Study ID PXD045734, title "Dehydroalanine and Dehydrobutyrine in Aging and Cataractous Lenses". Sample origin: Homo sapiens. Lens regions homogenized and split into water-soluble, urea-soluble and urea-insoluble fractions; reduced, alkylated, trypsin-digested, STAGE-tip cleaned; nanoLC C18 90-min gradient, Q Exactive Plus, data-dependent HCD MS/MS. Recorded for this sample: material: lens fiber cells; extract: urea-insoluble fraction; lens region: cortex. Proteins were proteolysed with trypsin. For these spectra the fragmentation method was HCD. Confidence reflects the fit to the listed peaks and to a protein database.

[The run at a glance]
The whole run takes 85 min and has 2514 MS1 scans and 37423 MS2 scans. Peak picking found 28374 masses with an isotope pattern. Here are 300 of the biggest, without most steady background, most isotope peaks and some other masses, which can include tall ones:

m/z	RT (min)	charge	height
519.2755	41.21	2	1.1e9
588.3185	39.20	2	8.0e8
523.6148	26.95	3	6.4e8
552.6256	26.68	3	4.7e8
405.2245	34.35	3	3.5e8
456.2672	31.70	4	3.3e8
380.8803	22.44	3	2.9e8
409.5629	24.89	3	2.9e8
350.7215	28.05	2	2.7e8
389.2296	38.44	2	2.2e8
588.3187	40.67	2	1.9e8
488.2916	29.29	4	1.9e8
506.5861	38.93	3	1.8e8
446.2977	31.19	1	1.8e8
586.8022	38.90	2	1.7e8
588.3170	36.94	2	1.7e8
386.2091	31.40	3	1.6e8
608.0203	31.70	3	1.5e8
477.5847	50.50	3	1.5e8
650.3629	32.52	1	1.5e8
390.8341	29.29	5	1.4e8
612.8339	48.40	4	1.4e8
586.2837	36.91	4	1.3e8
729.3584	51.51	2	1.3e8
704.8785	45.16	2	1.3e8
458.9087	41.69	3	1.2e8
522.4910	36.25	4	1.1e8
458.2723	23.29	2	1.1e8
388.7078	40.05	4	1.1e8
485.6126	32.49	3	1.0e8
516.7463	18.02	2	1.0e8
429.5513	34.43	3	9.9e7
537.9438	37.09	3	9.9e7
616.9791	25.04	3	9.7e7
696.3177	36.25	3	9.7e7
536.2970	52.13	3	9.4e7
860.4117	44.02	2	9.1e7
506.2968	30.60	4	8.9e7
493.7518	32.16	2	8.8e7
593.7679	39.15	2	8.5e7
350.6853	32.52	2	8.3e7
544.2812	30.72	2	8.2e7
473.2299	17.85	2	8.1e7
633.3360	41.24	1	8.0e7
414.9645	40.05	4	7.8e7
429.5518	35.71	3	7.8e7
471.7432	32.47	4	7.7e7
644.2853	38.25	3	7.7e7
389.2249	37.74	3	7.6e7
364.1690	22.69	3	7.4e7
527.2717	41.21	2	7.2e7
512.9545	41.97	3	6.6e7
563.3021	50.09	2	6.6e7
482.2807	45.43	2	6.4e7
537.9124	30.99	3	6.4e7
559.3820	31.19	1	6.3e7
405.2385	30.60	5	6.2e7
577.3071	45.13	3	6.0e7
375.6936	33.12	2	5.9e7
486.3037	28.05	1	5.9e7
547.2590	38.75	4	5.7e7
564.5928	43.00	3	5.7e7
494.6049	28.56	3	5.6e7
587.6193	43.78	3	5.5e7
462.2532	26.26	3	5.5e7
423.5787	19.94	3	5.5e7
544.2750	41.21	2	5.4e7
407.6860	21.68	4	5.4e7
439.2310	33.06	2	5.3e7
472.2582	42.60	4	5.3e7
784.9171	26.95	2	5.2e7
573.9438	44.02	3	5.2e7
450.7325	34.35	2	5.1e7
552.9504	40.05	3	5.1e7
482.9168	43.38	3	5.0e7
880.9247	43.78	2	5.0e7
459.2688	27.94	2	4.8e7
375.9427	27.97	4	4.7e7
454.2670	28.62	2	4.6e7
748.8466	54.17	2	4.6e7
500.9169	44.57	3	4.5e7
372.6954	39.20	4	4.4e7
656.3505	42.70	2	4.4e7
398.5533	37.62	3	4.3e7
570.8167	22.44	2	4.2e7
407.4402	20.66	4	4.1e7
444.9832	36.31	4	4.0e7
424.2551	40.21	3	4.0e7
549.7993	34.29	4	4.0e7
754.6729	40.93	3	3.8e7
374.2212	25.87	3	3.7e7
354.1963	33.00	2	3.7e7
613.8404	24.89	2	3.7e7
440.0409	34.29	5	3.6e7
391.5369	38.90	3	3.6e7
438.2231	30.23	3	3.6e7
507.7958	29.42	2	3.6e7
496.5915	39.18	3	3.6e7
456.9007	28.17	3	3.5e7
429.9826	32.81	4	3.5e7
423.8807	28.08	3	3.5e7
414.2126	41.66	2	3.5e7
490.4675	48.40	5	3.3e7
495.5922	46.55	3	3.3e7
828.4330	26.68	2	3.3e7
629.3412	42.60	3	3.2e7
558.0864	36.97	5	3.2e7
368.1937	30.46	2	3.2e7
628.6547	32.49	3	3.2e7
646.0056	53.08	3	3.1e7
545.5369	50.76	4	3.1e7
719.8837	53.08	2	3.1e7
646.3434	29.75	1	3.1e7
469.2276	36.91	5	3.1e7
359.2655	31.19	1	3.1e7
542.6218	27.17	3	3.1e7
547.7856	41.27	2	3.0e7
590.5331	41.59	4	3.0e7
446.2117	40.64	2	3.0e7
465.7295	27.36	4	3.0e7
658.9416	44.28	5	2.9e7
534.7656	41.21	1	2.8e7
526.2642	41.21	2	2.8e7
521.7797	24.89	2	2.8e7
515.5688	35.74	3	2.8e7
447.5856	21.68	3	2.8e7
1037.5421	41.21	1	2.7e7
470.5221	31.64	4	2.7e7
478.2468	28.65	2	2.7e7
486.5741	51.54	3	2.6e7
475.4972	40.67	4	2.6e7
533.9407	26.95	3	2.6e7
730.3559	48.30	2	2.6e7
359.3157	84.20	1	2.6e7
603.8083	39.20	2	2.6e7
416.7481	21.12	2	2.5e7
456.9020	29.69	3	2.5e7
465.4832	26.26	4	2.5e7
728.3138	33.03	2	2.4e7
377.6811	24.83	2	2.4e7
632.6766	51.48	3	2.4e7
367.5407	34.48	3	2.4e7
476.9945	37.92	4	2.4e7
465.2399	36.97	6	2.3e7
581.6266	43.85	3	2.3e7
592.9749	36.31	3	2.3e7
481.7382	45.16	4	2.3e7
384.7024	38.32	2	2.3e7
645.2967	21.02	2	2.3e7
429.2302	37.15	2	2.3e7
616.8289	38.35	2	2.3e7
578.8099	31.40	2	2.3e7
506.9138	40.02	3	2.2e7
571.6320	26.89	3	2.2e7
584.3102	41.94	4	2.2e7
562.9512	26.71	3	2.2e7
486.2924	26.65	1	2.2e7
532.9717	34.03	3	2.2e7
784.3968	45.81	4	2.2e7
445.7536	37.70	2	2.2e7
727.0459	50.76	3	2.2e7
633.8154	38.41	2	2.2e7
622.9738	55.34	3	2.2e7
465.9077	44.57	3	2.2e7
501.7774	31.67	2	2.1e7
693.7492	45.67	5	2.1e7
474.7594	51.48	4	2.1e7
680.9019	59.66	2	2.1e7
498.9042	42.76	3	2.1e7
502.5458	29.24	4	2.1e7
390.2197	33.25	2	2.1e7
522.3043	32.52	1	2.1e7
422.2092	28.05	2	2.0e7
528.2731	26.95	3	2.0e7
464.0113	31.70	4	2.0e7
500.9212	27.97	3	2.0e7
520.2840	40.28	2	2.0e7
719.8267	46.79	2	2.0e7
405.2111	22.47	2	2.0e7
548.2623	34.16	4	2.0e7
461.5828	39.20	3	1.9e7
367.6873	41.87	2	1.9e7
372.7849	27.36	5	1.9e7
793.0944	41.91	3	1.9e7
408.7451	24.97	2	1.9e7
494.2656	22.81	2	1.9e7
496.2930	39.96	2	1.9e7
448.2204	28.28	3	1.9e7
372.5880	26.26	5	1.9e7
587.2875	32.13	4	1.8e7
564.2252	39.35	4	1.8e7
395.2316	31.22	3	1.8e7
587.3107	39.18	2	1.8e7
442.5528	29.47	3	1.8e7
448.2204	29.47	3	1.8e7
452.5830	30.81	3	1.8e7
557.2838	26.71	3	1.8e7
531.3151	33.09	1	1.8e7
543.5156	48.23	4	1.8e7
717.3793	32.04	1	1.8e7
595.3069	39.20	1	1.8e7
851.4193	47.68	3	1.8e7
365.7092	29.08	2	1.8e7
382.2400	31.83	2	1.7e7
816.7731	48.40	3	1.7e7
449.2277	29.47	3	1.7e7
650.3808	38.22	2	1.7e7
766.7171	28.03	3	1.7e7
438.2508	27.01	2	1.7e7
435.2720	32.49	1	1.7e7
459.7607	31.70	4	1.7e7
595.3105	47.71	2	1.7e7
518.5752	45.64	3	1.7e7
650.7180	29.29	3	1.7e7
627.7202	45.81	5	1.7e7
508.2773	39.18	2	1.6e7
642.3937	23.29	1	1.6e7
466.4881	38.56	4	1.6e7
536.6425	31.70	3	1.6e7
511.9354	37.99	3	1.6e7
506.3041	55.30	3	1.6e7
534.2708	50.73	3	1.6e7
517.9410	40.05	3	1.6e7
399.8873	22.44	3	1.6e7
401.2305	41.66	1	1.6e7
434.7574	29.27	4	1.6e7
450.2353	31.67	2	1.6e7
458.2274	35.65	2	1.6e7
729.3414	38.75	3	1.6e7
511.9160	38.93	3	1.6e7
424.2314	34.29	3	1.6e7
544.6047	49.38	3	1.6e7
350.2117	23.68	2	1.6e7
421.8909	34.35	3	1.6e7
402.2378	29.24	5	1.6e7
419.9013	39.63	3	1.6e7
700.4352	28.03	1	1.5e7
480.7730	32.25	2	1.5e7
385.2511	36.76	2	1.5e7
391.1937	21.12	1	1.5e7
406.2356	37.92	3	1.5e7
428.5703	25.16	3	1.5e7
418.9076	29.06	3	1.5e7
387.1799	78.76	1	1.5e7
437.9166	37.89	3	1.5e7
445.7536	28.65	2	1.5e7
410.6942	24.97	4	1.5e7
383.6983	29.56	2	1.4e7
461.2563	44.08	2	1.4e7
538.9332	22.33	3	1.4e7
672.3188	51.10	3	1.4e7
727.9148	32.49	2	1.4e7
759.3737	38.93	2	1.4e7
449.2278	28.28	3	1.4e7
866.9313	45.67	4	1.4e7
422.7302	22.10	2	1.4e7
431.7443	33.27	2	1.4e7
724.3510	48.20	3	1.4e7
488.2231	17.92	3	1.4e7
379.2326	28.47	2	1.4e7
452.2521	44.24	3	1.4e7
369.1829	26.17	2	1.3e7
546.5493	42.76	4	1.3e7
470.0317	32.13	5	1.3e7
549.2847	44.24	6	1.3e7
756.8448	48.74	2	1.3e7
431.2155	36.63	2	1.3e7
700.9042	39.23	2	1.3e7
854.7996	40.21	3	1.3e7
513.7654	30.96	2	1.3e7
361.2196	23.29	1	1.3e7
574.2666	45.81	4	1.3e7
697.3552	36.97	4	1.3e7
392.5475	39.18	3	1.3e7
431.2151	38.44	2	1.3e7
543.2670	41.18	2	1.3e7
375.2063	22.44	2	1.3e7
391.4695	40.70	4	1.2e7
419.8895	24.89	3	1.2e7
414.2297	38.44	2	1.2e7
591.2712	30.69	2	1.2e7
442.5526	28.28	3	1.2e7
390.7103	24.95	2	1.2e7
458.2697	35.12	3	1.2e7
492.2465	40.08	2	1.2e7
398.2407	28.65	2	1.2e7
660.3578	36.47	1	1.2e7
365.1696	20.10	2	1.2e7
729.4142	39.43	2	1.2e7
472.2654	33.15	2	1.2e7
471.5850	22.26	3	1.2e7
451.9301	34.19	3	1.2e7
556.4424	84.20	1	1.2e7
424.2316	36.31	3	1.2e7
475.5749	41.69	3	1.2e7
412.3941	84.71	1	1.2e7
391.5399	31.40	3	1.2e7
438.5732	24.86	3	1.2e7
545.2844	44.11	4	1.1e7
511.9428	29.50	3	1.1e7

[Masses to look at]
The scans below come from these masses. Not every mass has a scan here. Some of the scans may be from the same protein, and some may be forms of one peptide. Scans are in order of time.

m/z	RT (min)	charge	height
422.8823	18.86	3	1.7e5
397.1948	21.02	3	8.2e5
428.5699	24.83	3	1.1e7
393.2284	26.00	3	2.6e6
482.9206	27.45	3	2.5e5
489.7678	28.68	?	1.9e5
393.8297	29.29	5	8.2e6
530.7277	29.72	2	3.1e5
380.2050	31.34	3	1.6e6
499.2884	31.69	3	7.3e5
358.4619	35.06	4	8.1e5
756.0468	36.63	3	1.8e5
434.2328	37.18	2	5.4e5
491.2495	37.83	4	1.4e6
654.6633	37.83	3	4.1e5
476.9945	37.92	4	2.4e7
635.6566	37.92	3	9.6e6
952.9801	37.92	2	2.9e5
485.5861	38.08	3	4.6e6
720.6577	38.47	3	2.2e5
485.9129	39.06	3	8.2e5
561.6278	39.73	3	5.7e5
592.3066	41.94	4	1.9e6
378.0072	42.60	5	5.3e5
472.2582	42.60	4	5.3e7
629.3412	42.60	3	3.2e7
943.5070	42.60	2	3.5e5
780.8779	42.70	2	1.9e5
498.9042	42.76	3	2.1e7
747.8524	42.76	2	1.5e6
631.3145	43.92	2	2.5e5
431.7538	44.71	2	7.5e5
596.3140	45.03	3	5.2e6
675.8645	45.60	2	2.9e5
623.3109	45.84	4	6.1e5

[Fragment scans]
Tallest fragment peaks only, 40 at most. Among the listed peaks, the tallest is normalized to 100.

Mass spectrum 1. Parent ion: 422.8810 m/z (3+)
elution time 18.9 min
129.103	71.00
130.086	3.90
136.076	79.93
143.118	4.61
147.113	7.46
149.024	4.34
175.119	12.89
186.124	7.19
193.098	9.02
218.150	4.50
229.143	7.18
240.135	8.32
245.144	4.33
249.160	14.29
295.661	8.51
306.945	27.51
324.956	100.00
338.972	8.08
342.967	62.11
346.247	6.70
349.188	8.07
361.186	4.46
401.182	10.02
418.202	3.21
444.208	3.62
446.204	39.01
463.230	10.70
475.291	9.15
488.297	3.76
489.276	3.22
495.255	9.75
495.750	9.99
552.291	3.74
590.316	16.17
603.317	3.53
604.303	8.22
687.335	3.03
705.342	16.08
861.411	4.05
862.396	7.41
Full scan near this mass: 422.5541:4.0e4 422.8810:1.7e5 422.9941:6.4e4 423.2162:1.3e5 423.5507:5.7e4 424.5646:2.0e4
Peak annotations:
147.113: y(1)
489.276: y(4)
245.144: y(4)++
604.303: y(5)
862.396: y(7)
495.750: y(8)++
552.291: y(9)++
129.103: y(1)-H2O
130.086: y(1)-NH3
249.160: a(2)
136.076: imm Y
Best candidate: YLKEEDAN[+0.9840]RK [35%] / YLKEEDANR[+0.9840]K [5%] / other [60%]
Positional isomers that this scan does not fully resolve.

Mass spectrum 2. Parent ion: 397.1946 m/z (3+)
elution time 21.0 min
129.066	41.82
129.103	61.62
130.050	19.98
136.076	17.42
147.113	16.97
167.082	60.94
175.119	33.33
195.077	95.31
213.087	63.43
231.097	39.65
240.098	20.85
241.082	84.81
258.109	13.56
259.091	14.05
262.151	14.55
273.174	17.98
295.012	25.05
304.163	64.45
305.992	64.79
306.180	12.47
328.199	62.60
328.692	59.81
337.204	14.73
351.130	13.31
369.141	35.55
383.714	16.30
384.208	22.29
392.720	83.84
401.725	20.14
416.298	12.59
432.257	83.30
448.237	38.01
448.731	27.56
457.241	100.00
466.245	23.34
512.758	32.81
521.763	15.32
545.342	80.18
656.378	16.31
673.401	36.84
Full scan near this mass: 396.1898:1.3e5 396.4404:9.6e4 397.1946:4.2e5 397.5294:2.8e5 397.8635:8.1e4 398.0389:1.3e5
Peak annotations:
175.119: y(1)
673.401: y(4)
337.204: y(4)++
401.725: y(5)++
466.245: y(6)++
259.091: b(2)
656.378: y(4)-NH3
328.692: y(4)-NH3++
392.720: y(5)-H2O++
457.241: y(6)-H2O++
521.763: y(7)-H2O++
241.082: b(2)-H2O
231.097: a(2)
Best candidate: EEEERWRR [95%]

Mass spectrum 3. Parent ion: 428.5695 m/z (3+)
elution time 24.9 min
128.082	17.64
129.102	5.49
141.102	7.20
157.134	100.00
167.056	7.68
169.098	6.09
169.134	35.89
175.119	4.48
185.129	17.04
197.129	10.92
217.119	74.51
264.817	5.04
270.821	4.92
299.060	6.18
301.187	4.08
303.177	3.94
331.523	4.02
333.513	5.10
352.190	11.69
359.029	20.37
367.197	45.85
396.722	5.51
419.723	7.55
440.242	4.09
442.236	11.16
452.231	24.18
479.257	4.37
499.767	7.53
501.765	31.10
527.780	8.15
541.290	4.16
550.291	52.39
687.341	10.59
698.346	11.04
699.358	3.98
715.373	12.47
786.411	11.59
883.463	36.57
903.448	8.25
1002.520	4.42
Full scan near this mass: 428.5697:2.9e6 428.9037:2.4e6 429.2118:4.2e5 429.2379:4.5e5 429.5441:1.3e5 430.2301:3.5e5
Peak annotations: none
Best candidate: unassigned

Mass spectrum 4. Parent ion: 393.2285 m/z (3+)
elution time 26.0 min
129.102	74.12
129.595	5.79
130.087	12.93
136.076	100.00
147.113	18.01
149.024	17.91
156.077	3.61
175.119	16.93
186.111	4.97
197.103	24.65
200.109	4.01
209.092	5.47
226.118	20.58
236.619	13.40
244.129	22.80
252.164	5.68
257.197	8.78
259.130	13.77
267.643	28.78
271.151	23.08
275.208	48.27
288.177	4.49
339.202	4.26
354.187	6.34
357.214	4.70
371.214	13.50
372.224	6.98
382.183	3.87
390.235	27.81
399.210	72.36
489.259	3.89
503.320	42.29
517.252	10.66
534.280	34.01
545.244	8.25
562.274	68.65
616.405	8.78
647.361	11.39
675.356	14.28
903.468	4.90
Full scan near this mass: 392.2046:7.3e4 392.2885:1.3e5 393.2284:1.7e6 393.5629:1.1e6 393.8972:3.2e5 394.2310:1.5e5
Peak annotations:
147.113: y(1)
275.208: y(2)
390.235: y(3)
503.320: y(4)
252.164: y(4)++
616.405: y(5)
271.151: b(2)
399.210: b(3)
200.109: b(3)++
562.274: b(4)
675.356: b(5)
903.468: b(7)
129.102: y(1)-H2O
130.087: y(1)-NH3
257.197: y(2)-H2O
129.595: y(2)-NH3++
372.224: y(3)-H2O
382.183: b(3)-NH3
545.244: b(4)-NH3
371.214: a(3)
534.280: a(4)
647.361: a(5)
244.129: int. DK
357.214: int. LDK
136.076: imm Y
Best candidate: [+57.0215]-GRQYLLDKK [70%] / other [30%]

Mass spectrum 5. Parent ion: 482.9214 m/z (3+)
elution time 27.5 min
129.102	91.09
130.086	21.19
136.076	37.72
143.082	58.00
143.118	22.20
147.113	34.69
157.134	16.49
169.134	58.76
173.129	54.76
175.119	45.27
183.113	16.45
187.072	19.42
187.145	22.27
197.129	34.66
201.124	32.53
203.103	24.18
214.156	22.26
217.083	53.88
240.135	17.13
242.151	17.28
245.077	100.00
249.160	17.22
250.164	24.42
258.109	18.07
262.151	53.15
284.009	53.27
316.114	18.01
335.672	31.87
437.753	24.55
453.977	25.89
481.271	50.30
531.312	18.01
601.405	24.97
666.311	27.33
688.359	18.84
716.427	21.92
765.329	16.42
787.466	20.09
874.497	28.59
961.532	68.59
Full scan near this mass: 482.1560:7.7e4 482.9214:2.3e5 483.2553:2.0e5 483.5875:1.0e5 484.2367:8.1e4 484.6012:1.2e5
Peak annotations:
147.113: y(1)
601.405: y(5)
716.427: y(6)
787.466: y(7)
874.497: y(8)
437.753: y(8)++
961.532: y(9)
481.271: y(9)++
688.359: y(13)++
143.082: b(2)
258.109: b(3)
129.102: y(1)-H2O
130.086: y(1)-NH3
316.114: int. AN[+0.9840]E
Best candidate: AAN[+0.9840]EVSSADVKQVK [99%]

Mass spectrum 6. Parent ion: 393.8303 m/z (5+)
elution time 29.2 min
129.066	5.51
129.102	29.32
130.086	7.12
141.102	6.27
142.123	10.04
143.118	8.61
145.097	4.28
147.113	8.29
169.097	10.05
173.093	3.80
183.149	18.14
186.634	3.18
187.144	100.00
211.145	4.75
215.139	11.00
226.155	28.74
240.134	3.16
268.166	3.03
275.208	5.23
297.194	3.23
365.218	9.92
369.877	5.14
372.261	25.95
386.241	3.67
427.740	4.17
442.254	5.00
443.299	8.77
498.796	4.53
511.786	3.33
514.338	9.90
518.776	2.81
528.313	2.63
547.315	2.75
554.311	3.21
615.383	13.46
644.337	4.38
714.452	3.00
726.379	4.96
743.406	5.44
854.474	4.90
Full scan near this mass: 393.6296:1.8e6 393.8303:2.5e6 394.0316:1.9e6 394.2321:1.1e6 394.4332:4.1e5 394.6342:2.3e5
Peak annotations: none
Best candidate: not identified

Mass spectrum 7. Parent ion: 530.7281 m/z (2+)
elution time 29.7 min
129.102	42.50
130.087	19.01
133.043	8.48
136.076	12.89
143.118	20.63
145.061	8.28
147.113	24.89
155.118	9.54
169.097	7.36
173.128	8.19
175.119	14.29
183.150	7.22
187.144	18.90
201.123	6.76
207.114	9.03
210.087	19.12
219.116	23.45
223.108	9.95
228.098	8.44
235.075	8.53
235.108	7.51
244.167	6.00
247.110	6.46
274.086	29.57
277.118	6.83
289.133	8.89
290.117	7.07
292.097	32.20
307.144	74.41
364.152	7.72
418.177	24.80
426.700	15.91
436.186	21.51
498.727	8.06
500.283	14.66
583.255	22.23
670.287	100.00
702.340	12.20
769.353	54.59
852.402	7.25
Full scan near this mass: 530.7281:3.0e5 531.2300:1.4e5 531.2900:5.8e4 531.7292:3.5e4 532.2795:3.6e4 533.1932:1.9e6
Peak annotations:
147.113: y(1)
307.144: y(2)
436.186: y(3)
583.255: y(4)
670.287: y(5)
769.353: y(6)
145.061: b(2)
292.097: b(3)
129.102: y(1)-H2O
130.087: y(1)-NH3
289.133: y(2)-H2O
290.117: y(2)-NH3
418.177: y(3)-H2O
228.098: b(3)-CH4SO
274.086: b(3)-H2O
498.727: precursor-CH4SO++
207.114: int. SF-CO
219.116: int. M[+15.9949]V-CO
235.075: int. SM[+15.9949]
235.108: int. SF
247.110: int. M[+15.9949]V
277.118: int. FE
364.152: int. SFE
133.043: imm C(cam)
Best candidate: GSM[+15.9949]VSFEC[+57.0215]K [99%]

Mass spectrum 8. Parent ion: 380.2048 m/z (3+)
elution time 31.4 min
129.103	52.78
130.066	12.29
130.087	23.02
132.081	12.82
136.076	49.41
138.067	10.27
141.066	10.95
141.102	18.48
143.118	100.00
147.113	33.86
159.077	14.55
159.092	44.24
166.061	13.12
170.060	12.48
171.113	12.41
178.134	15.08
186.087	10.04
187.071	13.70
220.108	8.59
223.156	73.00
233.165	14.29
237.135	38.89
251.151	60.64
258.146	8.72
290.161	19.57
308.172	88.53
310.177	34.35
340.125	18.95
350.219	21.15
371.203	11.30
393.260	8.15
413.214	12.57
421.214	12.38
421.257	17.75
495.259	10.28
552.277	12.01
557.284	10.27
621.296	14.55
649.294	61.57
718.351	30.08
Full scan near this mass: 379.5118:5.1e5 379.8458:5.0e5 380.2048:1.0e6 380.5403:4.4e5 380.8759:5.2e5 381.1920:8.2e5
Peak annotations:
147.113: y(1)
310.177: y(2)
495.259: y(4)
552.277: y(5)
621.296: y(6)
718.351: y(7)
171.113: b(2)
308.172: b(3)
421.257: b(4)
129.103: y(1)-H2O
130.087: y(1)-NH3
421.214: y(3)-NH3
290.161: b(3)-H2O
143.118: a(2)
393.260: a(4)
186.087: int. GQ
223.156: int. HL-CO
237.135: int. VH
251.151: int. HL
350.219: int. VHL
136.076: imm Y
Best candidate: AVHLPS[-18.0106]GGQYK [90%]

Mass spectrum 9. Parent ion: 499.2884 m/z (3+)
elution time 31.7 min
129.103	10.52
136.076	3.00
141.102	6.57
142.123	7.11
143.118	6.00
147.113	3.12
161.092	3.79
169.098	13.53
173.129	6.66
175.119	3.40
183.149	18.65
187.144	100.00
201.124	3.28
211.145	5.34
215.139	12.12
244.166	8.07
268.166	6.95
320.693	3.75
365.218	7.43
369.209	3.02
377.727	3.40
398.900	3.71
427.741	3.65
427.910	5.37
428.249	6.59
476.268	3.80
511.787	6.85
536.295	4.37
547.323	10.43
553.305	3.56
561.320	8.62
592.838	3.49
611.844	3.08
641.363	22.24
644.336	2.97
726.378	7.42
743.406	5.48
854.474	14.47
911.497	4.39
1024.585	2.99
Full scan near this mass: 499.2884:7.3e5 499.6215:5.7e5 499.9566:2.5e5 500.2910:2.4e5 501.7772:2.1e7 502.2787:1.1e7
Peak annotations:
147.113: y(1)
244.166: y(2)
547.323: y(9)++
641.363: y(11)++
427.910: y(11)+++
215.139: b(2)
129.103: y(1)-H2O
187.144: a(2)
173.129: int. SI-CO
201.124: int. SI
428.249: y(11)+++ M+1
Best candidate: TLTSIVHLER[+0.9840]TPK [35%] / other [65%]

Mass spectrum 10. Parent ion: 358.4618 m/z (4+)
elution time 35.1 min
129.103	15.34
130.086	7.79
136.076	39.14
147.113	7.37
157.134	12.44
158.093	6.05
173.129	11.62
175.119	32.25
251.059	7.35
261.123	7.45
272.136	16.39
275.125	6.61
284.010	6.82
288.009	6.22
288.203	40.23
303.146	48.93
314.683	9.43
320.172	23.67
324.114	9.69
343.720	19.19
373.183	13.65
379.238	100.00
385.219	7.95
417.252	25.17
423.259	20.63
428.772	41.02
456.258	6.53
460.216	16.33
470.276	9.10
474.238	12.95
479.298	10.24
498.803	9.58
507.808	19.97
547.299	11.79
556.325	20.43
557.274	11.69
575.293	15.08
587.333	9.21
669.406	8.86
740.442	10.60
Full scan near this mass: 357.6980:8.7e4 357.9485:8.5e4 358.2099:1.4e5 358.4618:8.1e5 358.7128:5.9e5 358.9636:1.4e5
Peak annotations:
175.119: y(1)
288.203: y(2)
343.720: y(5)++
379.238: y(6)++
428.772: y(7)++
479.298: y(8)++
507.808: y(9)++
423.259: y(11)+++
320.172: b(2)
575.293: b(5)
158.093: y(1)-NH3
669.406: y(5)-NH3
740.442: y(6)-NH3
498.803: y(9)-H2O++
303.146: b(2)-NH3
547.299: a(5)
470.276: int. ALRE
136.076: imm Y
Best candidate: YRPGTVALREIR [99%]

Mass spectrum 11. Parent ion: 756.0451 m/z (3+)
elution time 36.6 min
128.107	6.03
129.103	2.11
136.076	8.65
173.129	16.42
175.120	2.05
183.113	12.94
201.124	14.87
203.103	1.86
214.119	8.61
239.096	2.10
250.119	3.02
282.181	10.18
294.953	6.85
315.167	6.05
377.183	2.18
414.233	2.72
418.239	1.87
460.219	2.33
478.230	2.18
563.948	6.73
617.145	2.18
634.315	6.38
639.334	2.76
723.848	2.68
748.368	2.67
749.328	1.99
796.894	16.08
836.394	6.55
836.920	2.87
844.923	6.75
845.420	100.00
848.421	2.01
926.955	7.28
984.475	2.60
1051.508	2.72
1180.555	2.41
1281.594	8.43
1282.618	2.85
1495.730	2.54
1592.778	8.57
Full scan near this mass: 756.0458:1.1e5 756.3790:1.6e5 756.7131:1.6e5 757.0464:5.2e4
Peak annotations:
175.120: y(1)
634.315: y(6)
1051.508: y(10)
1180.555: y(11)
1281.594: y(12)
1495.730: y(14)
748.368: y(14)++
1592.778: y(15)
796.894: y(15)++
845.420: y(16)++
926.955: y(17)++
201.124: b(2)
414.233: b(4)
183.113: b(2)-H2O
282.181: b(3)-H2O
173.129: a(2)
203.103: int. TT
214.119: int. VN
315.167: int. TVN
377.183: int. VNY
478.230: int. TVNY
639.334: int. PPTITE
136.076: imm Y
Best candidate: VTVNYPPTITESKSN[+0.9840]EATTGR [95%]

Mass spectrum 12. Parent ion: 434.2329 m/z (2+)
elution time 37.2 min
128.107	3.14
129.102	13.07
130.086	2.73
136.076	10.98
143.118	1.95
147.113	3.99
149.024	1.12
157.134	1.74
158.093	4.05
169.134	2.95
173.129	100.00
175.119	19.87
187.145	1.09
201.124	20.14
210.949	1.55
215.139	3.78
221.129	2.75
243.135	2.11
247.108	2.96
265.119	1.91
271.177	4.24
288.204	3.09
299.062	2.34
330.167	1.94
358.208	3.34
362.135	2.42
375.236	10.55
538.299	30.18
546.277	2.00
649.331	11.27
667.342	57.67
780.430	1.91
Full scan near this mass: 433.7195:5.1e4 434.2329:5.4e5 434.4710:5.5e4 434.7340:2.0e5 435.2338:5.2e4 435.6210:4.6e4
Peak annotations:
175.119: y(1)
288.204: y(2)
375.236: y(3)
538.299: y(4)
667.342: y(5)
780.430: y(6)
201.124: b(2)
330.167: b(3)
158.093: y(1)-NH3
271.177: y(2)-NH3
358.208: y(3)-NH3
649.331: y(5)-H2O
173.129: a(2)
215.139: int. LE-CO
243.135: int. LE
136.076: imm Y
Best candidate: SLEYSLR [99%]

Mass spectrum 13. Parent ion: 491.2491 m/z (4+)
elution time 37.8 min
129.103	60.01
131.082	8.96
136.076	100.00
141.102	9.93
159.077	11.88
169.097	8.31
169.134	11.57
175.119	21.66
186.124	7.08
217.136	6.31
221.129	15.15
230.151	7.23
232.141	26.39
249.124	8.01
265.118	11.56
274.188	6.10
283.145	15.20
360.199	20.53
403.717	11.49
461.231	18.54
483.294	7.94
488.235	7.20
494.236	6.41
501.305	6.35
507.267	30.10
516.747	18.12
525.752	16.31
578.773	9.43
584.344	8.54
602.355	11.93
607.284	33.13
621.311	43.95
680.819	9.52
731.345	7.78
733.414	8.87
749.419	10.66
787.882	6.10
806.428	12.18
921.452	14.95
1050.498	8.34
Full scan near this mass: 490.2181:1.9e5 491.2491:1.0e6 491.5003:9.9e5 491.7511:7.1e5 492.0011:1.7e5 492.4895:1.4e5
Peak annotations: none
Best candidate: no reliable match

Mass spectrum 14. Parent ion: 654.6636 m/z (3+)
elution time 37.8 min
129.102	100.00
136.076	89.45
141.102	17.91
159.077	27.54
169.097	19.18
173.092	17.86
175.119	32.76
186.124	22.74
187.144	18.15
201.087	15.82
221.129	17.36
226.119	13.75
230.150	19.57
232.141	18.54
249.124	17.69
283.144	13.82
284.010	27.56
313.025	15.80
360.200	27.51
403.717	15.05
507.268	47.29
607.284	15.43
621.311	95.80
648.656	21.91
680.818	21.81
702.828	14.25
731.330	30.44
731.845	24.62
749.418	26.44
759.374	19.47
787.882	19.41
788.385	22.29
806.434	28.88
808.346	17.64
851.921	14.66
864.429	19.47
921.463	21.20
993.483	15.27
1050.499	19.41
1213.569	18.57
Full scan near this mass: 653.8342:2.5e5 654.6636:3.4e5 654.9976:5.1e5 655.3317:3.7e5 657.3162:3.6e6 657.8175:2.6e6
Peak annotations: none
Best candidate: none found

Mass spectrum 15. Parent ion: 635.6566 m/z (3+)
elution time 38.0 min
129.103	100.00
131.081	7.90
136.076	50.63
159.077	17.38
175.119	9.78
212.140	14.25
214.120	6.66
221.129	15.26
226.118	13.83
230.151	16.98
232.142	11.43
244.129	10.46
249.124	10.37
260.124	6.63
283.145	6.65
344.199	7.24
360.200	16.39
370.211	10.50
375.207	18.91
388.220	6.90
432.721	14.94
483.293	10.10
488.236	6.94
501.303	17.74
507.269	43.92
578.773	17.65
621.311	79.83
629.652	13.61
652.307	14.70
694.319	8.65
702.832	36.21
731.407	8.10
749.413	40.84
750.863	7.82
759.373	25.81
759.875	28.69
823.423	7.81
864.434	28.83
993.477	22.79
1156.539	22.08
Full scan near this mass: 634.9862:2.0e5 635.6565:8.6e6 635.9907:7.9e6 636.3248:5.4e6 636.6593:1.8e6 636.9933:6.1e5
Peak annotations:
175.119: y(1)
232.142: y(2)
360.200: y(3)
507.269: y(4)
621.311: y(5)
864.434: y(7)
432.721: y(7)++
993.477: y(8)
652.307: y(10)++
702.832: y(11)++
759.373: y(12)++
823.423: y(13)++
159.077: b(2)
260.124: b(3)
388.220: b(4)
501.303: b(5)
749.413: b(7)
488.236: y(8)-H2O++
694.319: y(11)-NH3++
750.863: y(12)-NH3++
370.211: b(4)-H2O
483.293: b(5)-H2O
731.407: b(7)-H2O
131.081: a(2)
629.652: precursor-H2O+++
212.140: int. TK-H2O
221.129: int. TF-CO
230.151: int. TK
244.129: int. DK
249.124: int. TF
136.076: imm Y
759.875: y(12)++ M+1
Best candidate: TGTKITFYEDKNFQGR [99%]

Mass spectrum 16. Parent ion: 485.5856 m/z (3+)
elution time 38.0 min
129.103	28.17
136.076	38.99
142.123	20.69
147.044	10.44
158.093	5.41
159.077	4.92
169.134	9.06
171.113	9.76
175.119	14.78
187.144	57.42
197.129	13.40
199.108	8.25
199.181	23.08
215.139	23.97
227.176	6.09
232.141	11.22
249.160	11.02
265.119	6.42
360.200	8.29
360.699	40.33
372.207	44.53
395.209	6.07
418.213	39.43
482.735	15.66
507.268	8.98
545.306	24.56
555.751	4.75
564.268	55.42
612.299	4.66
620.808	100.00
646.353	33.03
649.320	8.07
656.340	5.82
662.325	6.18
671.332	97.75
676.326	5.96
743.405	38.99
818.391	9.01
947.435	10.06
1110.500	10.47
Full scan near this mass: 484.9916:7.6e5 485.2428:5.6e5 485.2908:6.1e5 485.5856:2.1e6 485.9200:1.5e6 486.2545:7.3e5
Peak annotations:
175.119: y(1)
232.141: y(2)
360.200: y(3)
507.268: y(4)
360.699: y(6)++
418.213: y(7)++
482.735: y(8)++
564.268: y(9)++
620.808: y(10)++
671.332: y(11)++
215.139: b(2)
158.093: y(1)-NH3
818.391: y(7)-NH3
947.435: y(8)-NH3
1110.500: y(9)-NH3
555.751: y(9)-NH3++
662.325: y(11)-H2O++
197.129: b(2)-H2O
187.144: a(2)
136.076: imm Y
Best candidate: ITLYEDRGFQGR [99%]

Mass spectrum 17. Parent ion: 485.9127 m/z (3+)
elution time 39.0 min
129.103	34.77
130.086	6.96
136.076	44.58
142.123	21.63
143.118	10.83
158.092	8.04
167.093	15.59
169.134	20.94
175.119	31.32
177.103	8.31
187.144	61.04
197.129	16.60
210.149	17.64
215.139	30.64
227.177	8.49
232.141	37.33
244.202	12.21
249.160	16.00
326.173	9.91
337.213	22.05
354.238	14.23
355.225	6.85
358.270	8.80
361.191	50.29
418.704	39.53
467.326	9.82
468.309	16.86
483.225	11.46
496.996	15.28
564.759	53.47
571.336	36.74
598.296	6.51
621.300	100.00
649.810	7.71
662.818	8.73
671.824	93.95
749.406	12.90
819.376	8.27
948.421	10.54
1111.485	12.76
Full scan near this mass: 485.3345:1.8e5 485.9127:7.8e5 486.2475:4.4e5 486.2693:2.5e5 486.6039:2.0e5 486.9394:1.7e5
Against scan 16, the neutral mass is about 0.98 Da heavier. Shared peaks include scan 16's b(2), y(1) and y(2). Shifted by that mass, divided by the ion's charge: that scan's y(6)++ to 361.191, y(7)++ to 418.704, y(8)++ to 483.225, y(9)++ to 564.759, y(10)++ to 621.300.
Peak annotations:
175.119: y(1)
232.141: y(2)
361.191: y(6)++
418.704: y(7)++
483.225: y(8)++
564.759: y(9)++
621.300: y(10)++
671.824: y(11)++
215.139: b(2)
158.092: y(1)-NH3
819.376: y(7)-NH3
948.421: y(8)-NH3
1111.485: y(9)-NH3
662.818: y(11)-H2O++
197.129: b(2)-H2O
187.144: a(2)
136.076: imm Y
Best candidate: ITLYEDRGFQ[+0.9840]GR [90%]

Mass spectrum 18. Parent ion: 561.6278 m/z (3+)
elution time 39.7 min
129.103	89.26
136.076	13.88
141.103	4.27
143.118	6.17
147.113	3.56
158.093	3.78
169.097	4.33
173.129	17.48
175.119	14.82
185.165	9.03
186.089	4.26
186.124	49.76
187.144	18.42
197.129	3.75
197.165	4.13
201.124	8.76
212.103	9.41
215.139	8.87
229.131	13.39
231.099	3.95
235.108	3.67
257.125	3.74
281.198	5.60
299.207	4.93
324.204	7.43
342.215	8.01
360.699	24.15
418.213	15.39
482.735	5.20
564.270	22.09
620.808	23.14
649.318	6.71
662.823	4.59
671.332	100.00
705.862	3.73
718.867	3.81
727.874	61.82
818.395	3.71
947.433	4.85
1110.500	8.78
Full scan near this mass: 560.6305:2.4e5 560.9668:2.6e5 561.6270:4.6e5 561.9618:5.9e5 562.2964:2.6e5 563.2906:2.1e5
Against scan 16, the neutral mass is about 228.13 Da heavier. Recurring here: that scan's y(1), y(6)++, y(7)++, y(8)++, y(9)++, y(10)++ and y(11)++.
Peak annotations:
175.119: y(1)
360.699: y(6)++
418.213: y(7)++
482.735: y(8)++
564.270: y(9)++
620.808: y(10)++
671.332: y(11)++
727.874: y(12)++
229.131: b(2)
342.215: b(3)
158.093: y(1)-NH3
818.395: y(7)-NH3
947.433: y(8)-NH3
1110.500: y(9)-NH3
662.823: y(11)-NH3++
718.867: y(12)-H2O++
212.103: b(2)-NH3
324.204: b(3)-H2O
186.089: int. QG
187.144: int. IT-CO
197.129: int. IT-H2O
215.139: int. IT
136.076: imm Y
Best candidate: GK[+43.0058]ITLYEDRGFQGR [65%] / [+43.0058]-GKITLYEDRGFQGR [20%] / other [15%]
Positional isomers that this scan does not fully resolve.

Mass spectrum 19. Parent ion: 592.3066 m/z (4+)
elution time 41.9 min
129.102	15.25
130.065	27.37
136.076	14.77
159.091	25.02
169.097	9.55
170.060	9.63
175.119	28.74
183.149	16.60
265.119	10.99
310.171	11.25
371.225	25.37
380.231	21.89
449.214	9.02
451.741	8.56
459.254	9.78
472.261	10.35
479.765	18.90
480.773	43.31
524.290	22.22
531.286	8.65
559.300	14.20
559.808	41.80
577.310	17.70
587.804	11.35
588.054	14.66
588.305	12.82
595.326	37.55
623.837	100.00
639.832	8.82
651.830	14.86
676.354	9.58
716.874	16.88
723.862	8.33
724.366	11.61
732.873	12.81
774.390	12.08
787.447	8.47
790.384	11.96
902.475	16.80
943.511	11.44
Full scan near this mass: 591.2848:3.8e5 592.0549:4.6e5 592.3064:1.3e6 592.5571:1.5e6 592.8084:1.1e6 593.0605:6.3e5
Peak annotations:
175.119: y(1)
480.773: y(8)++
524.290: y(9)++
559.808: y(10)++
595.326: y(11)++
623.837: y(12)++
732.873: y(13)++
790.384: y(14)++
449.214: b(3)
577.310: b(4)
787.447: b(6)
902.475: b(7)
451.741: b(7)++
676.354: y(5)-NH3
943.511: y(8)-NH3
472.261: y(8)-NH3++
723.862: y(13)-H2O++
559.300: b(4)-H2O
265.119: a(2)
587.804: precursor-H2O++++
588.054: precursor-NH3++++
169.097: int. PA
136.076: imm Y
159.091: imm W
588.305: precursor-NH3++++ M+1
724.366: y(13)-H2O++ M+1
Best candidate: EYRKPIDW[+31.9898]GAASPAVQSFRR [90%]

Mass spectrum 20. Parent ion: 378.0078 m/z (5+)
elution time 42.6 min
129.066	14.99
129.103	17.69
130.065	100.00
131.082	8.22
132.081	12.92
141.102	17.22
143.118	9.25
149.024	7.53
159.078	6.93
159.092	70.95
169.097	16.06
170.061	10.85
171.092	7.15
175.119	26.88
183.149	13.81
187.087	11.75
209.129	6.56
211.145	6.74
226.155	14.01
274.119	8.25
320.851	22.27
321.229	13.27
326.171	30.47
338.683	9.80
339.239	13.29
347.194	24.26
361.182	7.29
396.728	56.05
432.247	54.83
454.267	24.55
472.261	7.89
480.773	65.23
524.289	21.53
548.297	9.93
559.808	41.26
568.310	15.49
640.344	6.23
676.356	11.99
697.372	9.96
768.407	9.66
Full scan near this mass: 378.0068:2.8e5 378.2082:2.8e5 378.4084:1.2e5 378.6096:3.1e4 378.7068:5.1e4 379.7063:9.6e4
Relative to scan 19, this peptide measures about 480.19 Da lighter. Shared peaks include scan 19's y(1), y(8)++, y(9)++ and y(10)++.
Peak annotations:
175.119: y(1)
347.194: y(5)++
396.728: y(6)++
432.247: y(7)++
480.773: y(8)++
320.851: y(8)+++
524.289: y(9)++
559.808: y(10)++
226.155: b(2)
339.239: b(3)
454.267: b(4)
640.344: b(5)
697.372: b(6)
768.407: b(7)
548.297: y(4)-NH3
676.356: y(5)-NH3
338.683: y(5)-NH3++
472.261: y(8)-NH3++
209.129: b(2)-NH3
321.229: b(3)-H2O
129.066: int. GA
131.082: int. AS-CO
141.102: int. PA-CO
159.078: int. AS
169.097: int. PA
183.149: int. PI-CO
211.145: int. PI
326.171: int. PID
159.092: imm W
Best candidate: KPIDWGAASPAVQSFRR [99%]

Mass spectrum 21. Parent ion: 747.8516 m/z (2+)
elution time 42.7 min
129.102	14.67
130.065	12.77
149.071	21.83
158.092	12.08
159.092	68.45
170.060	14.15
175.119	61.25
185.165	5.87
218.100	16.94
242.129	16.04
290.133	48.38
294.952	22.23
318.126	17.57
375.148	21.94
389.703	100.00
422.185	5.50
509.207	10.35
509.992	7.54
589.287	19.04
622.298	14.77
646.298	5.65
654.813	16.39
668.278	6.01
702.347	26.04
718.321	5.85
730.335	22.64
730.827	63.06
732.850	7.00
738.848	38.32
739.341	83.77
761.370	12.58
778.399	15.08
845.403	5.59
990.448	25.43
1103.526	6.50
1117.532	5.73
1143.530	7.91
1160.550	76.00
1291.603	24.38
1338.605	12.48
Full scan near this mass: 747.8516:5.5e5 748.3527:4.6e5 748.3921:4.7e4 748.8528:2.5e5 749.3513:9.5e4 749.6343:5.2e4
Peak annotations:
175.119: y(1)
422.185: y(3)
509.207: y(4)
622.298: y(5)
778.399: y(6)
389.703: y(6)++
589.287: y(10)++
654.813: y(11)++
318.126: b(2)
375.148: b(3)
1160.550: b(10)
158.092: y(1)-NH3
761.370: y(6)-NH3
990.448: y(8)-NH3
1103.526: y(9)-NH3
1291.603: y(11)-NH3
646.298: y(11)-NH3++
1143.530: b(10)-NH3
290.133: a(2)
738.848: precursor-H2O++
739.341: precursor-NH3++
159.092: imm W
Best candidate: WMGLNDRLSSC[+57.0215]R [99%]

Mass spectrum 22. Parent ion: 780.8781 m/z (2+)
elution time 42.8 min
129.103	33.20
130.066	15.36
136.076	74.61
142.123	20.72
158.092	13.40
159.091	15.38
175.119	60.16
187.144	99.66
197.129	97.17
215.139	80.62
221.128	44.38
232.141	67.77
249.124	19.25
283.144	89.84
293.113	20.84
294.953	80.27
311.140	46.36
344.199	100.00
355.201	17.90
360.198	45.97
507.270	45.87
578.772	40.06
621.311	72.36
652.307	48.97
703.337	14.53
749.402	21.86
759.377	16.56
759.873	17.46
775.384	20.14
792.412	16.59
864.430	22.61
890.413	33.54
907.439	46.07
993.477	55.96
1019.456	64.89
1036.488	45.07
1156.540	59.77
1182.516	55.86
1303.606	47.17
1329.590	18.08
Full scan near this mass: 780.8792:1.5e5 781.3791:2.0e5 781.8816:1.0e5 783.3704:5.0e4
Peak annotations: none
Best candidate: no peptide assigned

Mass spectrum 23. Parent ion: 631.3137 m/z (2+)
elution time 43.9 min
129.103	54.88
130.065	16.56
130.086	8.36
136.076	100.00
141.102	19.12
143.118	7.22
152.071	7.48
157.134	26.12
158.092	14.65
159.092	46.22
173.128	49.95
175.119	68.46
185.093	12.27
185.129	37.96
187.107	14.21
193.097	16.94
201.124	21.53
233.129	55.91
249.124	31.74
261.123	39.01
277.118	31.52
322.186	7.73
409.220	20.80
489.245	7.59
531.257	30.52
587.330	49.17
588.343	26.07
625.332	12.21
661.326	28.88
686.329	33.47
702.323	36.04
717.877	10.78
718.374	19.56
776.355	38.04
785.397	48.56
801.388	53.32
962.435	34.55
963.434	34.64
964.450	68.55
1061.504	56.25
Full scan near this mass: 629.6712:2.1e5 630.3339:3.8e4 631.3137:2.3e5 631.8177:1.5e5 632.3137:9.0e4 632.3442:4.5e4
Peak annotations: none
Best candidate: none found

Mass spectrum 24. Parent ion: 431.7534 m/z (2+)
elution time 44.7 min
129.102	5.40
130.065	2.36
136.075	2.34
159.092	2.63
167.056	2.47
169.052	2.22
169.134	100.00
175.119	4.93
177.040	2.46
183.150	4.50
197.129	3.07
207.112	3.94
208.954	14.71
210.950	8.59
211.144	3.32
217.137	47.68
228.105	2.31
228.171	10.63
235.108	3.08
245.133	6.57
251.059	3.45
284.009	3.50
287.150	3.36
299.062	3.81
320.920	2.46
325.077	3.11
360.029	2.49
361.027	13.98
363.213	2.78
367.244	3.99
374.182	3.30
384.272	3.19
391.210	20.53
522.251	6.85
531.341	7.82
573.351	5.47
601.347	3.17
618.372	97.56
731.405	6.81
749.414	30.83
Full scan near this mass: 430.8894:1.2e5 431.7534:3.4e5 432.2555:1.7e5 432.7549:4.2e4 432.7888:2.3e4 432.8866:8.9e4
Peak annotations:
531.341: y(4)
618.372: y(5)
749.414: y(6)
245.133: b(2)
129.102: y(1)-H2O
601.347: y(5)-NH3
731.405: y(6)-H2O
217.137: a(2)
Best candidate: LMSK[+43.0058]RGK [75%] / LMSKRGK[+43.0058] [5%] / other [20%]
Positional isomers that this scan does not fully resolve.

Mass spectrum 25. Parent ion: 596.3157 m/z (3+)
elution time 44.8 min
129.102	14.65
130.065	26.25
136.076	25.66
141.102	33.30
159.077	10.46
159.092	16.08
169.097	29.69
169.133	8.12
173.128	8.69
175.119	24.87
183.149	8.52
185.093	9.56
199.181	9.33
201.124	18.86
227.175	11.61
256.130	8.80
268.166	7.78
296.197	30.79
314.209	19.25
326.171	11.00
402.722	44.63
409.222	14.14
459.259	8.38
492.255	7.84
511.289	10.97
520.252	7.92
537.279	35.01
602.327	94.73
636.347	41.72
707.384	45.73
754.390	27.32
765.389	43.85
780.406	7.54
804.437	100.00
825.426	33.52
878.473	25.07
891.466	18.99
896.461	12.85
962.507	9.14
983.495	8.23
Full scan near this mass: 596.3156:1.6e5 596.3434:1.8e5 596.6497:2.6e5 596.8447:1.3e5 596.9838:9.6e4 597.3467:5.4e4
Peak annotations:
175.119: y(1)
409.222: y(3)
537.279: y(4)
636.347: y(5)
707.384: y(6)
804.437: y(7)
402.722: y(7)++
891.466: y(8)
962.507: y(9)
511.289: b(4)
754.390: b(6)
825.426: b(7)
896.461: b(8)
983.495: b(9)
492.255: b(9)++
520.252: y(4)-NH3
141.102: int. PA-CO
159.077: int. AS
169.097: int. PA
185.093: int. SP
256.130: int. ASP
268.166: int. PAV
159.092: imm W
Best candidate: KPID[+57.0215]WGAASPAVQSFR [40%] / [+57.0215]-KPIDWGAASPAVQSFR [15%] / K[+57.0215]PIDWGAASPAVQSFR [10%] / other [35%]
Positional isomers that this scan does not fully resolve.

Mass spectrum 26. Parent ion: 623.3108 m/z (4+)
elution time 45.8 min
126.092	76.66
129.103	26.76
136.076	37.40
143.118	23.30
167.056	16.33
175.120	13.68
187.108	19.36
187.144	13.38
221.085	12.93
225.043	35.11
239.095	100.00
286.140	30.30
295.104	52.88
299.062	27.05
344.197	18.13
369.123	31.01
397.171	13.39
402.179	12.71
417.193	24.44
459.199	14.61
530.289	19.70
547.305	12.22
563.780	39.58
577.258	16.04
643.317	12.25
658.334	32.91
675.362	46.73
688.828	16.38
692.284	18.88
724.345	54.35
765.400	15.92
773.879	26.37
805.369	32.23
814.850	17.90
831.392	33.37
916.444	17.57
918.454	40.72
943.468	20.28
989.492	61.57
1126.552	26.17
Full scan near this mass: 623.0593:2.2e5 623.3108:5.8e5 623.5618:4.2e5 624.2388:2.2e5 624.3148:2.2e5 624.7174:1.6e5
Peak annotations:
1126.552: y(9)
563.780: y(9)++
688.828: y(11)++
724.345: y(12)++
773.879: y(13)++
129.103: y(1)-H2O
136.076: imm Y
Best candidate: WNSTLQTLVASYEAYEDLMKK [90%]

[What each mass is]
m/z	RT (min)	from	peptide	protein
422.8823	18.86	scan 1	YLKEEDAN[+0.9840]RK (only a guess)	CADM2, if the peptide is right
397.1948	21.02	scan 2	EEEERWRR	FNBP4
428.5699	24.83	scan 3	not assigned	-
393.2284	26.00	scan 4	[+57.0215]-GRQYLLDKK (uncertain)	CRYGS, if the peptide is right
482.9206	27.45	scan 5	AAN[+0.9840]EVSSADVKQVK	LSAMP
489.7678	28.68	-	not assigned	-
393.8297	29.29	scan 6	not assigned	-
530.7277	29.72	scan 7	GSM[+15.9949]VSFEC[+57.0215]K	NRCAM
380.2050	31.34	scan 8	AVHLPS[-18.0106]GGQYK	CRYGS
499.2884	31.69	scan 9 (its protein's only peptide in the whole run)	TLTSIVHLER[+0.9840]TPK (only a guess)	HUWE1, if the peptide is right (rests on one peptide)
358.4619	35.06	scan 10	YRPGTVALREIR	H3-3A (or a close relative)
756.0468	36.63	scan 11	VTVNYPPTITESKSN[+0.9840]EATTGR	LSAMP
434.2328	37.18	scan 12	SLEYSLR	LSAMP (or a close relative)
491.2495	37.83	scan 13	not assigned	-
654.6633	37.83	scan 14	not assigned	-
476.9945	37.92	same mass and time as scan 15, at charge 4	TGTKITFYEDKNFQGR	CRYGS
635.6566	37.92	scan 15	TGTKITFYEDKNFQGR	CRYGS
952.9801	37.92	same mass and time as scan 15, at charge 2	TGTKITFYEDKNFQGR	CRYGS
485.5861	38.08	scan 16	ITLYEDRGFQGR	CRYGD
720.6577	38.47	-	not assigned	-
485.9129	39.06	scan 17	ITLYEDRGFQ[+0.9840]GR	CRYGD
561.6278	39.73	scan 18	GK[+43.0058]ITLYEDRGFQGR (site uncertain)	CRYGD
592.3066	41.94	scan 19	EYRKPIDW[+31.9898]GAASPAVQSFRR	CRYGS
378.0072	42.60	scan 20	KPIDWGAASPAVQSFRR	CRYGS
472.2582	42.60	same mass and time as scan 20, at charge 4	KPIDWGAASPAVQSFRR	CRYGS
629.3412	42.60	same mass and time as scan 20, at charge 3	KPIDWGAASPAVQSFRR	CRYGS
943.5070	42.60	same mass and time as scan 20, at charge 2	KPIDWGAASPAVQSFRR	CRYGS
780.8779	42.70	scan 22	not assigned	-
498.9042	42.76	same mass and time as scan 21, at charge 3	WMGLNDRLSSC[+57.0215]R	CRYGS
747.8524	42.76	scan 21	WMGLNDRLSSC[+57.0215]R	CRYGS
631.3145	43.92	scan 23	not assigned	-
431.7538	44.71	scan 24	LMSK[+43.0058]RGK (uncertain)	FNBP4, if the peptide is right
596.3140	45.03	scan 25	KPID[+57.0215]WGAASPAVQSFR (only a guess)	CRYGS, if the peptide is right
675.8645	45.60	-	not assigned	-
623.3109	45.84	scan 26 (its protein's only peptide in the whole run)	WNSTLQTLVASYEAYEDLMKK	PTPN23 (rests on one peptide)

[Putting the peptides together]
- Scans 5, 11 and 12: 3 peptides of Limbic system-associated membrane protein (LSAMP, Q13449). These scans cover residues 91-97 and 199-233 of its 338 residues. 1 of the peptides could also come from a close relative.
- Scans 8, 15, 19, 20 and 21: 5 peptides of Gamma-crystallin S (CRYGS, P22914). These scans cover residues 4-19, 73-95 and 156-175 of its 178 residues. Scans 4 and 25 may belong here too.
- Scans 16, 17 and 18: 2 peptides of Gamma-crystallin D (CRYGD, P07320). These scans cover residues 2-15 of its 174 residues.